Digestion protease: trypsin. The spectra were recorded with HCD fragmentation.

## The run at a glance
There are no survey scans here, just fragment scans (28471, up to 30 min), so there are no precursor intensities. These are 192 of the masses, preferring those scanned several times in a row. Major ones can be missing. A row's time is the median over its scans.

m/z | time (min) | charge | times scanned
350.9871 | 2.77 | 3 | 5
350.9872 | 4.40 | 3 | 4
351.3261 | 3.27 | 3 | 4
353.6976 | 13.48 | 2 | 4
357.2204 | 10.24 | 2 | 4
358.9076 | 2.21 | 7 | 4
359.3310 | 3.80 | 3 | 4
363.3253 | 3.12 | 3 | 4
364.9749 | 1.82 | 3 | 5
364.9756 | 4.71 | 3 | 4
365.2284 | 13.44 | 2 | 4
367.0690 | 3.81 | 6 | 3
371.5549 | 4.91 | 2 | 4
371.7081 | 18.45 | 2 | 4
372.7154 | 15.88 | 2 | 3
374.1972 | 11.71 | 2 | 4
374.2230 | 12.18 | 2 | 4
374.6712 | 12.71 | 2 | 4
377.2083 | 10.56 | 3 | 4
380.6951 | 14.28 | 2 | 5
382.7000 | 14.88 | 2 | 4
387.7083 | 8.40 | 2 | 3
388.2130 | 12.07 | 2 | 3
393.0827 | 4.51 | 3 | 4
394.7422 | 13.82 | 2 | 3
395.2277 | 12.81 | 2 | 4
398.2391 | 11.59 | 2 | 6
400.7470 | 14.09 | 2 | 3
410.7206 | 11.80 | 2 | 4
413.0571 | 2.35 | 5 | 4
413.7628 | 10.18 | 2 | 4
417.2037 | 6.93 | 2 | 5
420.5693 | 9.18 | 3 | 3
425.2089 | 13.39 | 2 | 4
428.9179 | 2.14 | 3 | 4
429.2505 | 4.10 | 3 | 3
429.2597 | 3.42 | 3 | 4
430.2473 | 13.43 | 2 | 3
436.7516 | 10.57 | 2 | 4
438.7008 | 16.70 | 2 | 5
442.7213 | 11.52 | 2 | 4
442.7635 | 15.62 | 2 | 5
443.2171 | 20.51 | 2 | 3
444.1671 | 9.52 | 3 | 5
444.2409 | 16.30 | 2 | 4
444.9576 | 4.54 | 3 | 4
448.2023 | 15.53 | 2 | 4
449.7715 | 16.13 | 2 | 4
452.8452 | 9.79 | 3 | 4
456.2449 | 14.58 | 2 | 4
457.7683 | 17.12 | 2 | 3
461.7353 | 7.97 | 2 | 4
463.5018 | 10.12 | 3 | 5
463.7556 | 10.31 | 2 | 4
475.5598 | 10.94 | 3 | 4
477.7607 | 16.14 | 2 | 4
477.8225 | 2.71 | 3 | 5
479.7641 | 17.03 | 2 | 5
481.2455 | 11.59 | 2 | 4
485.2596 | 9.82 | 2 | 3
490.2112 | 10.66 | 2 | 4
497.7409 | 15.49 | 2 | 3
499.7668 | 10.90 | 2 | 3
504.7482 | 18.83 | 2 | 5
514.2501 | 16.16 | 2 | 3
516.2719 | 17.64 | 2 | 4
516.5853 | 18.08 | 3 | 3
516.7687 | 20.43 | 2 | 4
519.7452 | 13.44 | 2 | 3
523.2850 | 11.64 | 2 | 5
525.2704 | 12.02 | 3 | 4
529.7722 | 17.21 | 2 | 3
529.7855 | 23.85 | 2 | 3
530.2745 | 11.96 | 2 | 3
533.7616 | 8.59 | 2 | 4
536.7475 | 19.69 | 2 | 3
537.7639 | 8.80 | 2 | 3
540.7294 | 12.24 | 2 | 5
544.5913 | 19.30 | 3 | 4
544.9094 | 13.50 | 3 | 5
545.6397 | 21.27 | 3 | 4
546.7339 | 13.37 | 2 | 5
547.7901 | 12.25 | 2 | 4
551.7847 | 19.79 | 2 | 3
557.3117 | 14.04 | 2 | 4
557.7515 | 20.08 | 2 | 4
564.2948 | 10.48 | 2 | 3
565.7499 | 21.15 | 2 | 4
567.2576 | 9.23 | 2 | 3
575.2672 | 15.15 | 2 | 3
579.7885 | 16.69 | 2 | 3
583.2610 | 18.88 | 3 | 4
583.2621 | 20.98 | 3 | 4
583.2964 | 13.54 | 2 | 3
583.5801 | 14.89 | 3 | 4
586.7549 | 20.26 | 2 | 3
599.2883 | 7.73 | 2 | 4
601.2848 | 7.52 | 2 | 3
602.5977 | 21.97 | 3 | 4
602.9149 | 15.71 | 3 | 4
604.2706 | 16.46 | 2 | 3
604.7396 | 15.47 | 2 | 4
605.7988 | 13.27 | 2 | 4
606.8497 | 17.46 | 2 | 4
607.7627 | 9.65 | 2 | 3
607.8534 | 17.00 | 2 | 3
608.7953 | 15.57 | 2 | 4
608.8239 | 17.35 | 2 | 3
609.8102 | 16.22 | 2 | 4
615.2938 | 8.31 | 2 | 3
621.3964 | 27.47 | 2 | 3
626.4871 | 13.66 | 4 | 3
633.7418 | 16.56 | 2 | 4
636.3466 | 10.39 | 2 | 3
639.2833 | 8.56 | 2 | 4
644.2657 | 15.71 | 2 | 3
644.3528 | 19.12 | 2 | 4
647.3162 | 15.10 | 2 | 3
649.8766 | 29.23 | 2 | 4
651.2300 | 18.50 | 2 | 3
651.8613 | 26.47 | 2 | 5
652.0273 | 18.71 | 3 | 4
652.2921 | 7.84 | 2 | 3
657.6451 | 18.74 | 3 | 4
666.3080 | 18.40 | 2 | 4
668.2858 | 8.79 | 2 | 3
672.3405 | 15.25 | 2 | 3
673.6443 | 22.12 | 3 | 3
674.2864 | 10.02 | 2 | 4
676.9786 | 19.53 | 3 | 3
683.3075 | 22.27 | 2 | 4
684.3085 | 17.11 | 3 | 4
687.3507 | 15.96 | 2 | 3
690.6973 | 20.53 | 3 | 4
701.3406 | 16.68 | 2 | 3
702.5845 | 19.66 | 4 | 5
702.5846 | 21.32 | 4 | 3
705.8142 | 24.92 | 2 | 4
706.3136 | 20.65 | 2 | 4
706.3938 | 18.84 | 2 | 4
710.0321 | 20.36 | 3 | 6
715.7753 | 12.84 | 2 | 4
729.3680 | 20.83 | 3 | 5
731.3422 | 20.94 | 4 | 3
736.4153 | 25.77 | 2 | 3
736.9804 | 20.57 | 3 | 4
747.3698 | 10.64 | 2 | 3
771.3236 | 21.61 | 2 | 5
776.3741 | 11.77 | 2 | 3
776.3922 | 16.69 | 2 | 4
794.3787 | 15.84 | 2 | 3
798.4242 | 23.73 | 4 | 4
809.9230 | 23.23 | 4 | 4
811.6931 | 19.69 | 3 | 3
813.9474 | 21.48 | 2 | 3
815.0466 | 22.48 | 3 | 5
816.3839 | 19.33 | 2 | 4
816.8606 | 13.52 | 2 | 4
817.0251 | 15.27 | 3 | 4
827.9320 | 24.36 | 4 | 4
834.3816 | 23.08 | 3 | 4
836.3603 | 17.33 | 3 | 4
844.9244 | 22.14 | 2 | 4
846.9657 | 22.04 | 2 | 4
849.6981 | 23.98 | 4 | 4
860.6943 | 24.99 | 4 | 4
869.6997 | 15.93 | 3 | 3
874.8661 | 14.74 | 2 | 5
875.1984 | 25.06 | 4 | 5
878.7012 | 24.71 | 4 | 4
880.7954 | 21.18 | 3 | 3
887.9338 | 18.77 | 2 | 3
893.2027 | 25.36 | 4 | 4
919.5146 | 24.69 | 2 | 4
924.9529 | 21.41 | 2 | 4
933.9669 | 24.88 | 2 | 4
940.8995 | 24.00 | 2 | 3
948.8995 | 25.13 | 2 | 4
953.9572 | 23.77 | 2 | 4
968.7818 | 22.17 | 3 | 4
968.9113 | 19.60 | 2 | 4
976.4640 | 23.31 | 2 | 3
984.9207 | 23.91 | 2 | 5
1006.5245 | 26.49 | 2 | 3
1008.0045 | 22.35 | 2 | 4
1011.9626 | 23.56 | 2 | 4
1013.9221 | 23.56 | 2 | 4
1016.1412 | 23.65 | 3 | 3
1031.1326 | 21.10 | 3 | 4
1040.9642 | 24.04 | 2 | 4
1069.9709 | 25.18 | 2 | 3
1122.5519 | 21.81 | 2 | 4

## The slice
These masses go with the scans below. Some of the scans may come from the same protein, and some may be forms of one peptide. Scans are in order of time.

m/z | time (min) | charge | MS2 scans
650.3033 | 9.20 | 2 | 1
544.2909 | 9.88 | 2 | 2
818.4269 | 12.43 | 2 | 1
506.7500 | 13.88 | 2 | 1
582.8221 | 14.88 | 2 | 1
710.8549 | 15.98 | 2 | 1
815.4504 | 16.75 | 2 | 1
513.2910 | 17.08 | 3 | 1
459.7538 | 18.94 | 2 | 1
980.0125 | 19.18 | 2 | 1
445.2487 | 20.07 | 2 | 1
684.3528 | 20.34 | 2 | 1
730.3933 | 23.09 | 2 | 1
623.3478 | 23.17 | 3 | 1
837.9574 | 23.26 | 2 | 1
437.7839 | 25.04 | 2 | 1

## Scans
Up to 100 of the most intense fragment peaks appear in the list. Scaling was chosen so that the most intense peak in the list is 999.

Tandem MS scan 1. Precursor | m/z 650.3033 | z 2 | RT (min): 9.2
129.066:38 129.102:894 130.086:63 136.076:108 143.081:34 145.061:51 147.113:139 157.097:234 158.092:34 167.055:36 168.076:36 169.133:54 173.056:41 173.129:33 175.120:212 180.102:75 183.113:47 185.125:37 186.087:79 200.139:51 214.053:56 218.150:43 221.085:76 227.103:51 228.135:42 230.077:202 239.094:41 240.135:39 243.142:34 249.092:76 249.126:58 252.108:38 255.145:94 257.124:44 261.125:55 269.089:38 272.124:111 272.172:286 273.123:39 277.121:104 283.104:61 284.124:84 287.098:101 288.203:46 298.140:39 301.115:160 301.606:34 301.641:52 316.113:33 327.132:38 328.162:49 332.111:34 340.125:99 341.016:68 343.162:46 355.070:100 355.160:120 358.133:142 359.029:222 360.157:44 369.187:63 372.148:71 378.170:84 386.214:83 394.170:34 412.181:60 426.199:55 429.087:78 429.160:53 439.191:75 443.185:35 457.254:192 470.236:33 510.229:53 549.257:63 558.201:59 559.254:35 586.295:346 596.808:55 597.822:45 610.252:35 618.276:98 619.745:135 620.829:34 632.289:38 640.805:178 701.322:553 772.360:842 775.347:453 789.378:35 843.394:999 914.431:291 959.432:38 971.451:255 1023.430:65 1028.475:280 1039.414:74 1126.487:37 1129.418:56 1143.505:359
ID: GVDGGAAADEANPR
Posterior probability: 0.99
Also possible: nothing close
Peak labels:
  129.066 internal GA
  129.102 a2
  143.081 internal AA
  145.061 internal DG-CO
  157.097 b2
  158.092 y1-NH3
  173.056 internal DG
  175.120 y1
  186.087 internal AN
  230.077 internal DGG
  255.145 y2-NH3
  257.124 internal GGAA
  272.124 b3
  272.172 y2
  301.115 internal DGGA
  316.113 internal ADE
  369.187 y3-NH3
  378.170 y7-NH3++
  386.214 y3
  412.181 internal EANP
  439.191 b6-H2O
  457.254 y4
  510.229 b7-H2O
  586.295 y5
  701.322 y6
  772.360 y7
  843.394 y8
  914.431 y9
  971.451 y10
  1028.475 y11
  1126.487 y12-NH3
  1143.505 y12

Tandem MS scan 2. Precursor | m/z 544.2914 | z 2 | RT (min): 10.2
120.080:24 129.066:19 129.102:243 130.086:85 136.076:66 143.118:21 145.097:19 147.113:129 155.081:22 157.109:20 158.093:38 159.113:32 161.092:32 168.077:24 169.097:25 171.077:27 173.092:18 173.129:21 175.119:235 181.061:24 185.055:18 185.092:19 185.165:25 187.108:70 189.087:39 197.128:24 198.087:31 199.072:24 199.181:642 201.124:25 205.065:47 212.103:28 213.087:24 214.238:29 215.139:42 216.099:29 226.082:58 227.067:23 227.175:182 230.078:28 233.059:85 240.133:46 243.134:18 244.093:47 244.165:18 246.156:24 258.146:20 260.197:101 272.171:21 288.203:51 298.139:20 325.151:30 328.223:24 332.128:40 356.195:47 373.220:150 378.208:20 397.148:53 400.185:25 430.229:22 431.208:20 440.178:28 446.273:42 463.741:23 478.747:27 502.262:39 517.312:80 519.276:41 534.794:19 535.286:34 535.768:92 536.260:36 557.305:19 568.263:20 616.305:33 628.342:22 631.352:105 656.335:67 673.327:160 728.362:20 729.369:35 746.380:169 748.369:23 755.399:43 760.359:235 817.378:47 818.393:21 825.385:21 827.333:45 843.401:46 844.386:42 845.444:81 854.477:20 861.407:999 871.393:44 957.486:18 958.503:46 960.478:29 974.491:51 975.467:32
ID: LITSGNEPTR
Posterior probability: 0.99
Also possible: nothing close
Peak labels:
  157.109 y1-H2O
  158.093 y1-NH3
  161.092 internal TS-CO
  171.077 internal TS-H2O
  175.119 y1
  189.087 internal TS
  197.128 internal IT-H2O
  199.181 a2
  215.139 internal IT
  216.099 internal NE-CO
  226.082 internal NE-H2O
  227.175 b2
  244.093 internal NE
  328.223 b3
  356.195 y3-NH3
  373.220 y3
  431.208 y8++
  478.747 y9-H2O++
  502.262 y4
  535.286 prec-H2O++
  616.305 y5
  673.327 y6
  760.359 y7
  843.401 y8-H2O
  844.386 y8-NH3
  861.407 y8
  974.491 y9

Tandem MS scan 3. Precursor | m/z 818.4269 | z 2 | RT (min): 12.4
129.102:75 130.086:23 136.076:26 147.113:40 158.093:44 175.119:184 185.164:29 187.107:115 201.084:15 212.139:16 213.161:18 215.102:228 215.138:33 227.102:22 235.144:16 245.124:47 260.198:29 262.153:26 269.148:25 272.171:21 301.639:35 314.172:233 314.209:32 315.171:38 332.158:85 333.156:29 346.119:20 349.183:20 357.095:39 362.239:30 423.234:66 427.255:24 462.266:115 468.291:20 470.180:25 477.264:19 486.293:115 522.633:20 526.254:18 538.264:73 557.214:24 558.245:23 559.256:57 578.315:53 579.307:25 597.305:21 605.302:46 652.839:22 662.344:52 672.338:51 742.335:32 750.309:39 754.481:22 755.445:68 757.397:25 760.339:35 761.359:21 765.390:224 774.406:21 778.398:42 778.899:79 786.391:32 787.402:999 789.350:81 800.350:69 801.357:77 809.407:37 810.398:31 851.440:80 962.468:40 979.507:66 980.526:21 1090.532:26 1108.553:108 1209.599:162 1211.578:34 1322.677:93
ID: DVVLTEQSSVTDSKK
Posterior probability: 0.99
Also possible: nothing close
Peak labels:
  129.102 y1-H2O
  130.086 y1-NH3
  147.113 y1
  187.107 a2
  215.102 b2
  314.172 b3
  314.209 internal VLT
  362.239 y3
  427.255 b4
  477.264 y4
  578.315 y5
  605.302 y11++
  652.839 y12-H2O++
  851.440 y8
  979.507 y9
  1090.532 y10-H2O
  1108.553 y10
  1209.599 y11
  1322.677 y12

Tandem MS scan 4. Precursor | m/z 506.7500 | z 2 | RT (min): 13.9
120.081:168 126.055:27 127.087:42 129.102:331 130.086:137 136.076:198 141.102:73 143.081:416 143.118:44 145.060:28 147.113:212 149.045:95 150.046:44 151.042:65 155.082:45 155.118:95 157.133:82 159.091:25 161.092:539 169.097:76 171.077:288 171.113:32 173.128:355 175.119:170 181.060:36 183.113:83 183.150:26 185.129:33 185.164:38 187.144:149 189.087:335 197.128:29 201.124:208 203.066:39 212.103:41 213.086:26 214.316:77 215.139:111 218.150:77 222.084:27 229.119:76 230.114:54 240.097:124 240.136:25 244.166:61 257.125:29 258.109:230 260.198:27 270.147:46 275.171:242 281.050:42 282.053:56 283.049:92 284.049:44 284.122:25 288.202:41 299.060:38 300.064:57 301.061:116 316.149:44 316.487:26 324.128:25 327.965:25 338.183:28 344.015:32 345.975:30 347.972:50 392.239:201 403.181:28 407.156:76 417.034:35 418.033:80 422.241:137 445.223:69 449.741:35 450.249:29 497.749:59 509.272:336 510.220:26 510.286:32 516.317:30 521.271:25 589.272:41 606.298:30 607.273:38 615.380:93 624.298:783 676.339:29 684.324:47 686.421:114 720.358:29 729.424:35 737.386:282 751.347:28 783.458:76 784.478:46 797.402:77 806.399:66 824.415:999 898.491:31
ID: STSIDSFGAK
Posterior probability: 0.99
Also possible: nothing close
Peak labels:
  120.081 immonium F
  129.102 y1-H2O
  130.086 y1-NH3
  147.113 y1
  161.092 a2
  171.077 b2-H2O
  189.087 b2
  201.124 y2-NH3
  203.066 internal DS
  218.150 y2
  229.119 internal ID
  258.109 b3-H2O
  275.171 y3
  316.149 internal SID
  403.181 internal SIDS
  407.156 internal DSFG
  422.241 y4
  497.749 prec-H2O++
  509.272 y5
  607.273 y6-NH3
  624.298 y6
  720.358 y7-NH3
  737.386 y7
  806.399 y8-H2O
  824.415 y8

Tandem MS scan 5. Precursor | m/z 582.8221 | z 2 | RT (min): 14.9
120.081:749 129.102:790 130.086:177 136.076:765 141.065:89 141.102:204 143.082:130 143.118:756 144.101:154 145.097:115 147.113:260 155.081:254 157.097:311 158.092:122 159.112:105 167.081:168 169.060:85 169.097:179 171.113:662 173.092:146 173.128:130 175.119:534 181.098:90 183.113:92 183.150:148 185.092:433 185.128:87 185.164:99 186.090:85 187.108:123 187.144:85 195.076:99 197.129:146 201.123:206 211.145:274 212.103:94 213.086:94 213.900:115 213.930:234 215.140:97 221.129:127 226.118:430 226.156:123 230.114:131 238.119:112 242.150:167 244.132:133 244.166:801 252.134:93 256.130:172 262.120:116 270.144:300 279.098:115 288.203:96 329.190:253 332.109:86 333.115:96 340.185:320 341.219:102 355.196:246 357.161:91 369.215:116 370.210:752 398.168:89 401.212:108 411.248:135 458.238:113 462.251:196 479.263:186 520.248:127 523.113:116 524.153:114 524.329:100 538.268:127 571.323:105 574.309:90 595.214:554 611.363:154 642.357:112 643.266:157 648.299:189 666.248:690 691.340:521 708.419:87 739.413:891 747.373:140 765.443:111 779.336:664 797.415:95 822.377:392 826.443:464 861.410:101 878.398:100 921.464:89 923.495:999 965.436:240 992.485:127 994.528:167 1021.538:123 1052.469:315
ID: GIAPSPALEGPR
Posterior probability: 0.99
Also possible: nothing close
Peak labels:
  143.118 a2
  158.092 y1-NH3
  171.113 b2
  175.119 y1
  238.119 internal APS-H2O
  242.150 b3
  256.130 internal APS
  329.190 y3
  369.215 internal IAPS
  370.210 y7++
  458.238 y4
  462.251 y9++
  571.323 y5
  574.309 prec-NH3++
  642.357 y6
  739.413 y7
  826.443 y8
  923.495 y9
  994.528 y10

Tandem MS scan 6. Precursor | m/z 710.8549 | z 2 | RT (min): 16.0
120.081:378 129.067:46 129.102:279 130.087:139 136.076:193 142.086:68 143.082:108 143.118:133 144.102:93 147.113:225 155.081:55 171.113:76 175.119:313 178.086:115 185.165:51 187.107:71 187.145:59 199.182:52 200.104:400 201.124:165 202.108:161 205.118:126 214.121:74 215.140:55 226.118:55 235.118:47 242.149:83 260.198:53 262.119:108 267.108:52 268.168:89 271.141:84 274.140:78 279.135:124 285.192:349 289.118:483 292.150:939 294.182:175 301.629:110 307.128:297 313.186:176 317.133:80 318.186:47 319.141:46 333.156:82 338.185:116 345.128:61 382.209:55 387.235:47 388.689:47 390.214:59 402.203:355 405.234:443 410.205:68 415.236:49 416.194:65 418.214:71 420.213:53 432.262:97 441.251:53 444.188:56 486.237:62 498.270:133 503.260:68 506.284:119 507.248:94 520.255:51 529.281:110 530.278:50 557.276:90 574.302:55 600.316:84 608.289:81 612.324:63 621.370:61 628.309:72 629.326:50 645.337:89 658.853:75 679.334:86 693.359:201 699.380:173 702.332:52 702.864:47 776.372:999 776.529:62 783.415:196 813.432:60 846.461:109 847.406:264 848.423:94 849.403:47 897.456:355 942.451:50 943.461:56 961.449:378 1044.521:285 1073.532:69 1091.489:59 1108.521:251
ID: AAGLFNAPASQM[+15.9949]AR
Posterior probability: 0.99
Also possible: nothing close
Peak labels:
  120.081 immonium F
  143.082 b2
  175.119 y1
  200.104 b3
  242.149 internal AGL
  285.192 a4
  313.186 b4
  333.156 internal FNA
  388.689 y7++
  557.276 b6-NH3
  574.302 b6
  608.289 y5
  628.309 b7-NH3
  645.337 b7
  702.332 prec-NH3++
  776.372 y7
  783.415 y8-CH4SO
  813.432 b9
  847.406 y8
  897.456 y9-CH4SO
  961.449 y9
  1044.521 y10-CH4SO
  1091.489 y10-NH3
  1108.521 y10

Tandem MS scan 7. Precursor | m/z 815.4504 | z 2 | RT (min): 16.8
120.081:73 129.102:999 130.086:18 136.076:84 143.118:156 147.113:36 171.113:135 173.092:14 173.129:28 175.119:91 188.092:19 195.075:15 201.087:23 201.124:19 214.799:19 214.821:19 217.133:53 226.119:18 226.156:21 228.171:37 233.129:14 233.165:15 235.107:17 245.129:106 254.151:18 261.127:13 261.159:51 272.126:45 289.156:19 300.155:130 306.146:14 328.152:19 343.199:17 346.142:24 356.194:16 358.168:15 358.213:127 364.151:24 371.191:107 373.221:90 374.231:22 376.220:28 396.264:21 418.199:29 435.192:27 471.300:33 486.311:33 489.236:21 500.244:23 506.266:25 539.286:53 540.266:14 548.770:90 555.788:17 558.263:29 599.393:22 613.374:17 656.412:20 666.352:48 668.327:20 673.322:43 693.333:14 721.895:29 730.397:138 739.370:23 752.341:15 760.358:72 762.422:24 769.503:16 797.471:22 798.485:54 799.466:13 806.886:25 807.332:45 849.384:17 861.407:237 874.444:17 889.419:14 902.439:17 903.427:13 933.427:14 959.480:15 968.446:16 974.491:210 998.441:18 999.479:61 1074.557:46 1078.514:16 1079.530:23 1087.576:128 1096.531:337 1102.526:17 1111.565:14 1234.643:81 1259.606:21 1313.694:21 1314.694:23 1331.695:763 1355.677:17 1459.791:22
Relative to scan 2, this peptide measures about 542.32 Da heavier. The peaks in common include scan 2's y1, y3, y6, y7, y8 and y9. Moved by the same mass: that scan's b2 to 769.503 (b7 here).
ID: AVKPFLITSGNEPTR
Posterior probability: 0.99
Also possible: nothing close
Peak labels:
  120.081 immonium F
  143.118 a2
  171.113 b2
  175.119 y1
  217.133 internal PF-CO
  226.156 internal KP
  228.171 internal VK
  233.165 internal FL-CO
  245.129 internal PF
  261.159 internal FL
  328.152 internal EPT
  356.194 y3-NH3
  358.213 internal PFL
  373.221 y3
  396.264 b4
  471.300 internal PFLI
  486.311 internal KPFL
  656.412 b6
  666.352 y12++
  673.322 y6
  730.397 y13++
  760.358 y7
  769.503 b7
  861.407 y8
  974.491 y9
  1087.576 y10
  1234.643 y11
  1313.694 y12-H2O
  1314.694 y12-H2O iso1
  1331.695 y12
  1459.791 y13

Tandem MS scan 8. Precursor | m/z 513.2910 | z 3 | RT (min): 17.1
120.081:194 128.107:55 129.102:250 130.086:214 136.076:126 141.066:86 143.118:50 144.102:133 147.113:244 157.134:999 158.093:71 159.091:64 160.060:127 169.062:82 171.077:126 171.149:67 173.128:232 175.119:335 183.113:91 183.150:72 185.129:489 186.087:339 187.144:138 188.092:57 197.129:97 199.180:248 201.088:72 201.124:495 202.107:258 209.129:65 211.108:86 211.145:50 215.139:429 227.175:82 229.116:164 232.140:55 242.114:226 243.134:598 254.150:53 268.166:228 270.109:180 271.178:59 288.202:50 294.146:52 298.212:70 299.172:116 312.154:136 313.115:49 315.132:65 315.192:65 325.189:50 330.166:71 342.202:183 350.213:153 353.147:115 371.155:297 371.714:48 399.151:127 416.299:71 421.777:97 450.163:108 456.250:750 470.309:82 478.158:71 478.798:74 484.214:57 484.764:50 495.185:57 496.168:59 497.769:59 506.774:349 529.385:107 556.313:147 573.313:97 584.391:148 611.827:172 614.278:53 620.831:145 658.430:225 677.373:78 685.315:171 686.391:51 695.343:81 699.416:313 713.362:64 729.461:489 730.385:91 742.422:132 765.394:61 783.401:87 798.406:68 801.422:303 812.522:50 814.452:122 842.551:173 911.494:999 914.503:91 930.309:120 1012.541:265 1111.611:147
ID: ALIEVTPDDRPALK
Posterior probability: 0.99
Also possible: nothing close
Peak labels:
  129.102 y1-H2O
  130.086 y1-NH3
  147.113 y1
  157.134 a2
  185.129 b2
  298.212 b3
  312.154 internal EVT-H2O
  330.166 internal EVT
  342.202 internal IEV
  350.213 y6++
  456.250 y8++
  484.214 internal PDDR
  497.769 y9-H2O++
  506.774 y9++
  556.313 y10++
  584.391 y5
  611.827 y11-H2O++
  620.831 y11++
  677.373 y12++
  699.416 y6
  911.494 y8
  1012.541 y9
  1111.611 y10

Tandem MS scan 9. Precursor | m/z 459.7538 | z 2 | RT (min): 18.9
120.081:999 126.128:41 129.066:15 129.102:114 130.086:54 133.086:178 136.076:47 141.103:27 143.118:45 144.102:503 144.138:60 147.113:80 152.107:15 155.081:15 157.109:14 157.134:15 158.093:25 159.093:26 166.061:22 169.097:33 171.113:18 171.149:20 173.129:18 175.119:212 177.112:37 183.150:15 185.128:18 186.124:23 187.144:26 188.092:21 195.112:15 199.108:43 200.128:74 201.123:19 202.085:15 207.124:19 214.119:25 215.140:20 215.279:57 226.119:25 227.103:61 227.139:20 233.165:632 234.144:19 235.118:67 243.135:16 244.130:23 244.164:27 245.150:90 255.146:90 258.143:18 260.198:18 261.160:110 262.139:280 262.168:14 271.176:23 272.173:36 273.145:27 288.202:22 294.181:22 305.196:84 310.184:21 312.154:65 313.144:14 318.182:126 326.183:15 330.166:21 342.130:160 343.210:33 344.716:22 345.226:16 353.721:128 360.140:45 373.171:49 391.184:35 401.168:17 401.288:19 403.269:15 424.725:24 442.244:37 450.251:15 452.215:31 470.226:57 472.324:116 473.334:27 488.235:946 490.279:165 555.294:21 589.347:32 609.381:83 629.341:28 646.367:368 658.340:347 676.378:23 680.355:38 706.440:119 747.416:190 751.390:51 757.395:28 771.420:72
ID: FLGIPEDK
Posterior probability: 0.90
Also possible: nothing close
Peak labels:
  120.081 immonium F
  129.102 y1-H2O
  130.086 y1-NH3
  143.118 internal LG-CO
  147.113 y1
  171.113 internal LG
  199.108 internal PE-CO
  227.103 internal PE
  233.165 a2
  244.130 y2-H2O
  261.160 b2
  262.139 y2
  318.182 b3
  342.130 internal PED
  373.171 y3-H2O
  391.184 y3
  470.226 y4-H2O
  488.235 y4
  658.340 y6
  771.420 y7

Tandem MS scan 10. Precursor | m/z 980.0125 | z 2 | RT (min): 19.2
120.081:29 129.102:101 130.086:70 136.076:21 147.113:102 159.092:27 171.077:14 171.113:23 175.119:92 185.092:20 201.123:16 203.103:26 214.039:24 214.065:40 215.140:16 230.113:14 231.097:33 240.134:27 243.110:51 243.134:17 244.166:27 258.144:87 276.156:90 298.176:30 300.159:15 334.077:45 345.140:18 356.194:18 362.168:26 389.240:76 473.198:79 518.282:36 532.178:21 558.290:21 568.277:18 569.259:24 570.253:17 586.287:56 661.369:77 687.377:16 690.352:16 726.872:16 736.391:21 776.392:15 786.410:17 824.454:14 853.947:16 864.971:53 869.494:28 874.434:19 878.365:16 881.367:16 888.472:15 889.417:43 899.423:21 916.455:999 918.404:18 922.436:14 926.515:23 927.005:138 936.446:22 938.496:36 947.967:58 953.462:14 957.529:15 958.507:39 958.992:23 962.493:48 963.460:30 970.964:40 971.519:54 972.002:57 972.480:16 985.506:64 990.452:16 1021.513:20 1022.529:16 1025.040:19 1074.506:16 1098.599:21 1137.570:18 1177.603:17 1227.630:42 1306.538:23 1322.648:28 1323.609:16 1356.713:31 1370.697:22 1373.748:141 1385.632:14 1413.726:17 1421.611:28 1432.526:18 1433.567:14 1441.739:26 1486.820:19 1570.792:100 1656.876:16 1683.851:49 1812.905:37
ID: TENQLPVRPSTFAELEK
Posterior probability: 0.99
Also possible: nothing close
Peak labels:
  120.081 immonium F
  129.102 y1-H2O
  130.086 y1-NH3
  147.113 y1
  203.103 a2
  231.097 b2
  258.144 y2-H2O
  276.156 y2
  345.140 b3
  356.194 internal NQL
  389.240 y3
  473.198 b4
  518.282 y4
  558.290 a5
  568.277 b5-H2O
  569.259 b5-NH3
  586.287 b5
  687.377 y12++
  736.391 y6
  864.971 y15++
  938.496 b8
  971.519 prec-NH3++
  1021.513 y9
  1177.603 y10
  1356.713 y12-NH3
  1370.697 b12
  1373.748 y12
  1441.739 b13
  1486.820 y13
  1570.792 b14
  1683.851 b15
  1812.905 b16

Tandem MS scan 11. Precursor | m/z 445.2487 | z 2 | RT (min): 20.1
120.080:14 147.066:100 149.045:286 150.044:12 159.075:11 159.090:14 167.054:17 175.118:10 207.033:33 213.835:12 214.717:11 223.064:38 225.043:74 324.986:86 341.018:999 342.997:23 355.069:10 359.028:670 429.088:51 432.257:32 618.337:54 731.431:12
ID: TGLWSGLR
Posterior probability: 0.85
Also possible: something unlisted, 0.15
Peak labels:
  159.075 b2
  159.090 immonium W
  175.118 y1
  432.257 y4
  618.337 y5
  731.431 y6

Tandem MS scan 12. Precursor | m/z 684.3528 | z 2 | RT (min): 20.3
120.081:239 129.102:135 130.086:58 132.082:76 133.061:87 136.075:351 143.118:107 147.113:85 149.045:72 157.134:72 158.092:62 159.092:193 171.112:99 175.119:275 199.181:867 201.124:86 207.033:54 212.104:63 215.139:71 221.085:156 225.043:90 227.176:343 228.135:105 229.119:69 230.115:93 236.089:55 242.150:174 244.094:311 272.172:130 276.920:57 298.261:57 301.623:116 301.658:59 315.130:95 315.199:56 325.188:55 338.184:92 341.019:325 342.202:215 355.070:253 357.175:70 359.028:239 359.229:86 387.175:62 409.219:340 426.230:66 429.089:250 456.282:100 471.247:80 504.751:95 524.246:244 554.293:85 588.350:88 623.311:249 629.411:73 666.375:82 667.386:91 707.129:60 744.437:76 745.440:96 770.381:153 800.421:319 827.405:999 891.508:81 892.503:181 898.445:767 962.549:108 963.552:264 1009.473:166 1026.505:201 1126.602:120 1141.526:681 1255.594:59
ID: LLDQAGFVDAYR
Posterior probability: 0.99
Also possible: nothing close
Peak labels:
  120.081 immonium F
  136.075 immonium Y
  158.092 y1-NH3
  175.119 y1
  199.181 a2
  201.124 internal LD-CO
  227.176 b2
  229.119 internal LD
  244.094 internal DQ
  315.130 internal DQA
  338.184 y2
  342.202 b3
  357.175 internal LDQ
  409.219 y3
  504.751 y9-H2O++
  524.246 y4
  623.311 y5
  770.381 y6
  827.405 y7
  898.445 y8
  1009.473 y9-NH3
  1026.505 y9
  1141.526 y10

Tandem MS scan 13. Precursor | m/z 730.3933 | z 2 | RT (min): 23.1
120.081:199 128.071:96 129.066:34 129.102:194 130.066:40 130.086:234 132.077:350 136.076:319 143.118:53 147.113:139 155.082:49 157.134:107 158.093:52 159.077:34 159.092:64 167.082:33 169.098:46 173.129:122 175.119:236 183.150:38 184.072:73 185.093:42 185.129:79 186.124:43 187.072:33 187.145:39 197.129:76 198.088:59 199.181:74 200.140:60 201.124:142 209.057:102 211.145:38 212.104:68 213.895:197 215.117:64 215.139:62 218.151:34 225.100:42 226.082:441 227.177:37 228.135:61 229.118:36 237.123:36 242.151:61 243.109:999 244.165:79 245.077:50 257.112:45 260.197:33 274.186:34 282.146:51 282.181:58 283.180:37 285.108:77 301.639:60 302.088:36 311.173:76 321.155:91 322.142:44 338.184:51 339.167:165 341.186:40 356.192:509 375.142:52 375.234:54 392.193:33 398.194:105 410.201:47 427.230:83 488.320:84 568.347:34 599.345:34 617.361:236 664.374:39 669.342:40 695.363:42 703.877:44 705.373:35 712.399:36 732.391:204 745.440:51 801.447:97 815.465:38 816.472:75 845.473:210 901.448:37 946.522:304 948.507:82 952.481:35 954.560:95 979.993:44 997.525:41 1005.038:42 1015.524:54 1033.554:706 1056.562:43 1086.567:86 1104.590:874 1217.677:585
ID: NQLASTLDELTVR
Posterior probability: 0.99
Also possible: nothing close
Peak labels:
  157.134 internal LA-CO
  158.093 y1-NH3
  159.077 internal AS
  173.129 internal TV-CO
  175.119 y1
  185.129 internal LA
  187.145 internal TL-CO
  197.129 internal TL-H2O
  201.124 internal TV
  215.117 a2
  215.139 internal TL
  225.100 b2-H2O
  226.082 b2-NH3
  229.118 internal LD
  242.151 internal QL
  243.109 b2
  245.077 internal DE
  274.186 y2
  338.184 b3-H2O
  339.167 b3-NH3
  356.192 b3
  375.234 y3
  410.201 b4-NH3
  427.230 b4
  488.320 y4
  599.345 y5-H2O
  617.361 y5
  732.391 y6
  845.473 y7
  946.522 y8
  1033.554 y9
  1104.590 y10
  1217.677 y11

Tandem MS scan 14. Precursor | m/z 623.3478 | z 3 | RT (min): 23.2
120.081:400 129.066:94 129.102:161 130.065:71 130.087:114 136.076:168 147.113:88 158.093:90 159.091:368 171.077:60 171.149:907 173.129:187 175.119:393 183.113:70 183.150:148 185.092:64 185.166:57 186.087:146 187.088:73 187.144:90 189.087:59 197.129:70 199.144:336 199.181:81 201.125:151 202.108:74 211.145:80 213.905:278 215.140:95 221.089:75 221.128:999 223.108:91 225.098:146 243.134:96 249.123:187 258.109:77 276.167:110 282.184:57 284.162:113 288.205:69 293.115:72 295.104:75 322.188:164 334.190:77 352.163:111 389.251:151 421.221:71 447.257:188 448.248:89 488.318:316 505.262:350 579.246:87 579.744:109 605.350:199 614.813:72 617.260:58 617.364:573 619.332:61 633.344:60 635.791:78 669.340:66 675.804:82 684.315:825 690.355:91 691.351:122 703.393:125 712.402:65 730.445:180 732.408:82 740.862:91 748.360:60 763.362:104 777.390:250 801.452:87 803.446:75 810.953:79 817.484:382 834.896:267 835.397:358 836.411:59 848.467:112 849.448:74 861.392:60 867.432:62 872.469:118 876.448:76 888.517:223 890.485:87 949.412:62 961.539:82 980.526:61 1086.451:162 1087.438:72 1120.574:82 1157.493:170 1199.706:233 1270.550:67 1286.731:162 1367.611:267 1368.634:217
ID: TFPVHSPTLASIEVLTR
Posterior probability: 0.99
Also possible: nothing close
Peak labels:
  120.081 immonium F
  158.093 y1-NH3
  175.119 y1
  221.128 a2
  249.123 b2
  276.167 y2
  334.190 internal PVH
  389.251 y3
  421.221 internal PVHS
  488.318 y4
  617.364 y5
  669.340 b6
  703.393 y13-H2O++
  712.402 y13++
  730.445 y6
  801.452 y15-H2O++
  817.484 y7
  867.432 b8
  888.517 y8
  980.526 b9
  1120.574 b11-H2O
  1199.706 y11
  1286.731 y12

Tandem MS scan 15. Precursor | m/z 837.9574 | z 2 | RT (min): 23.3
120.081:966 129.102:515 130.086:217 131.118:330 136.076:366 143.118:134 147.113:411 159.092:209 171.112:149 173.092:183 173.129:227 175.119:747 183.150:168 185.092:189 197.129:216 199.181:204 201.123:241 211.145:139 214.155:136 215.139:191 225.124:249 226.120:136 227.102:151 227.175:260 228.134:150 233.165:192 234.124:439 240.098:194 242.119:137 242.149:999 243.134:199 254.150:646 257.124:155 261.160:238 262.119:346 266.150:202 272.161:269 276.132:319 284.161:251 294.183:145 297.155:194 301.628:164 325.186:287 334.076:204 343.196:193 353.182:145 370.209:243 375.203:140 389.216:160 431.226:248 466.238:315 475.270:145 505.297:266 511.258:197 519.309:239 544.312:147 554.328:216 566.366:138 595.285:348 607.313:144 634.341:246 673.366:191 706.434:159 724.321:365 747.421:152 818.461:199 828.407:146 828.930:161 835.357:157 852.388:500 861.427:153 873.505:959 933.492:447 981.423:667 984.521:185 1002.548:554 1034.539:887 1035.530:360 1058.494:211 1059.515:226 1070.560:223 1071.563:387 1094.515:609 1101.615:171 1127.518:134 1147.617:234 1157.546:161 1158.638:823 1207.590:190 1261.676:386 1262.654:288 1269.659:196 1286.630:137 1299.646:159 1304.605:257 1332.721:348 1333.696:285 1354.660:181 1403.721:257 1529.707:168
ID: no reliable match

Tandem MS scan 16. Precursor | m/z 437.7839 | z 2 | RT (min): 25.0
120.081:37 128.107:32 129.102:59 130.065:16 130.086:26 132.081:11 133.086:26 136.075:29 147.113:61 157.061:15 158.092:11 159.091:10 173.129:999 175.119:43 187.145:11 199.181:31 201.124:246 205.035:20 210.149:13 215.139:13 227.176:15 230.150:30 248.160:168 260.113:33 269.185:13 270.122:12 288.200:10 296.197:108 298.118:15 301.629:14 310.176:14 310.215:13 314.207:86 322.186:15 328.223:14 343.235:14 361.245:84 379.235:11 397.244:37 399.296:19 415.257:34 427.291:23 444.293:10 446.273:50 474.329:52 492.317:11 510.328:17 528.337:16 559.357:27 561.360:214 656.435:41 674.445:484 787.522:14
ID: SLLSLLTK
Posterior probability: 0.99
Also possible: nothing close
Peak labels:
  129.102 y1-H2O
  130.086 y1-NH3
  147.113 y1
  173.129 a2
  187.145 internal LT-CO
  199.181 internal LL-CO
  201.124 b2
  215.139 internal LT
  227.176 internal LL
  230.150 y2-H2O
  248.160 y2
  296.197 b3-H2O
  310.215 internal LLT-H2O
  314.207 b3
  328.223 internal LLT
  343.235 y3-H2O
  361.245 y3
  415.257 internal SLLT
  427.291 internal LLSL
  474.329 y4
  561.360 y5
  656.435 y6-H2O
  674.445 y6
  787.522 y7

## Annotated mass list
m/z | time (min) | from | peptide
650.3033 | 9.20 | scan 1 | GVDGGAAADEANPR
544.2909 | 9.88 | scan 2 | LITSGNEPTR
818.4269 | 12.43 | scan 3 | DVVLTEQSSVTDSKK
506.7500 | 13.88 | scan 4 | STSIDSFGAK
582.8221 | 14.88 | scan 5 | GIAPSPALEGPR
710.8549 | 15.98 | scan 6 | AAGLFNAPASQM[+15.9949]AR
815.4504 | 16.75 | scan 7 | AVKPFLITSGNEPTR
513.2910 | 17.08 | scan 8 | ALIEVTPDDRPALK
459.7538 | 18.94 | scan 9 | FLGIPEDK
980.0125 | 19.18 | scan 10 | TENQLPVRPSTFAELEK
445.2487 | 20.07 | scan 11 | TGLWSGLR
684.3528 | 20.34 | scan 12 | LLDQAGFVDAYR
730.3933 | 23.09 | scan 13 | NQLASTLDELTVR
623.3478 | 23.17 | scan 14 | TFPVHSPTLASIEVLTR
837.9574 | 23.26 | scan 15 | no label
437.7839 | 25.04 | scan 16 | SLLSLLTK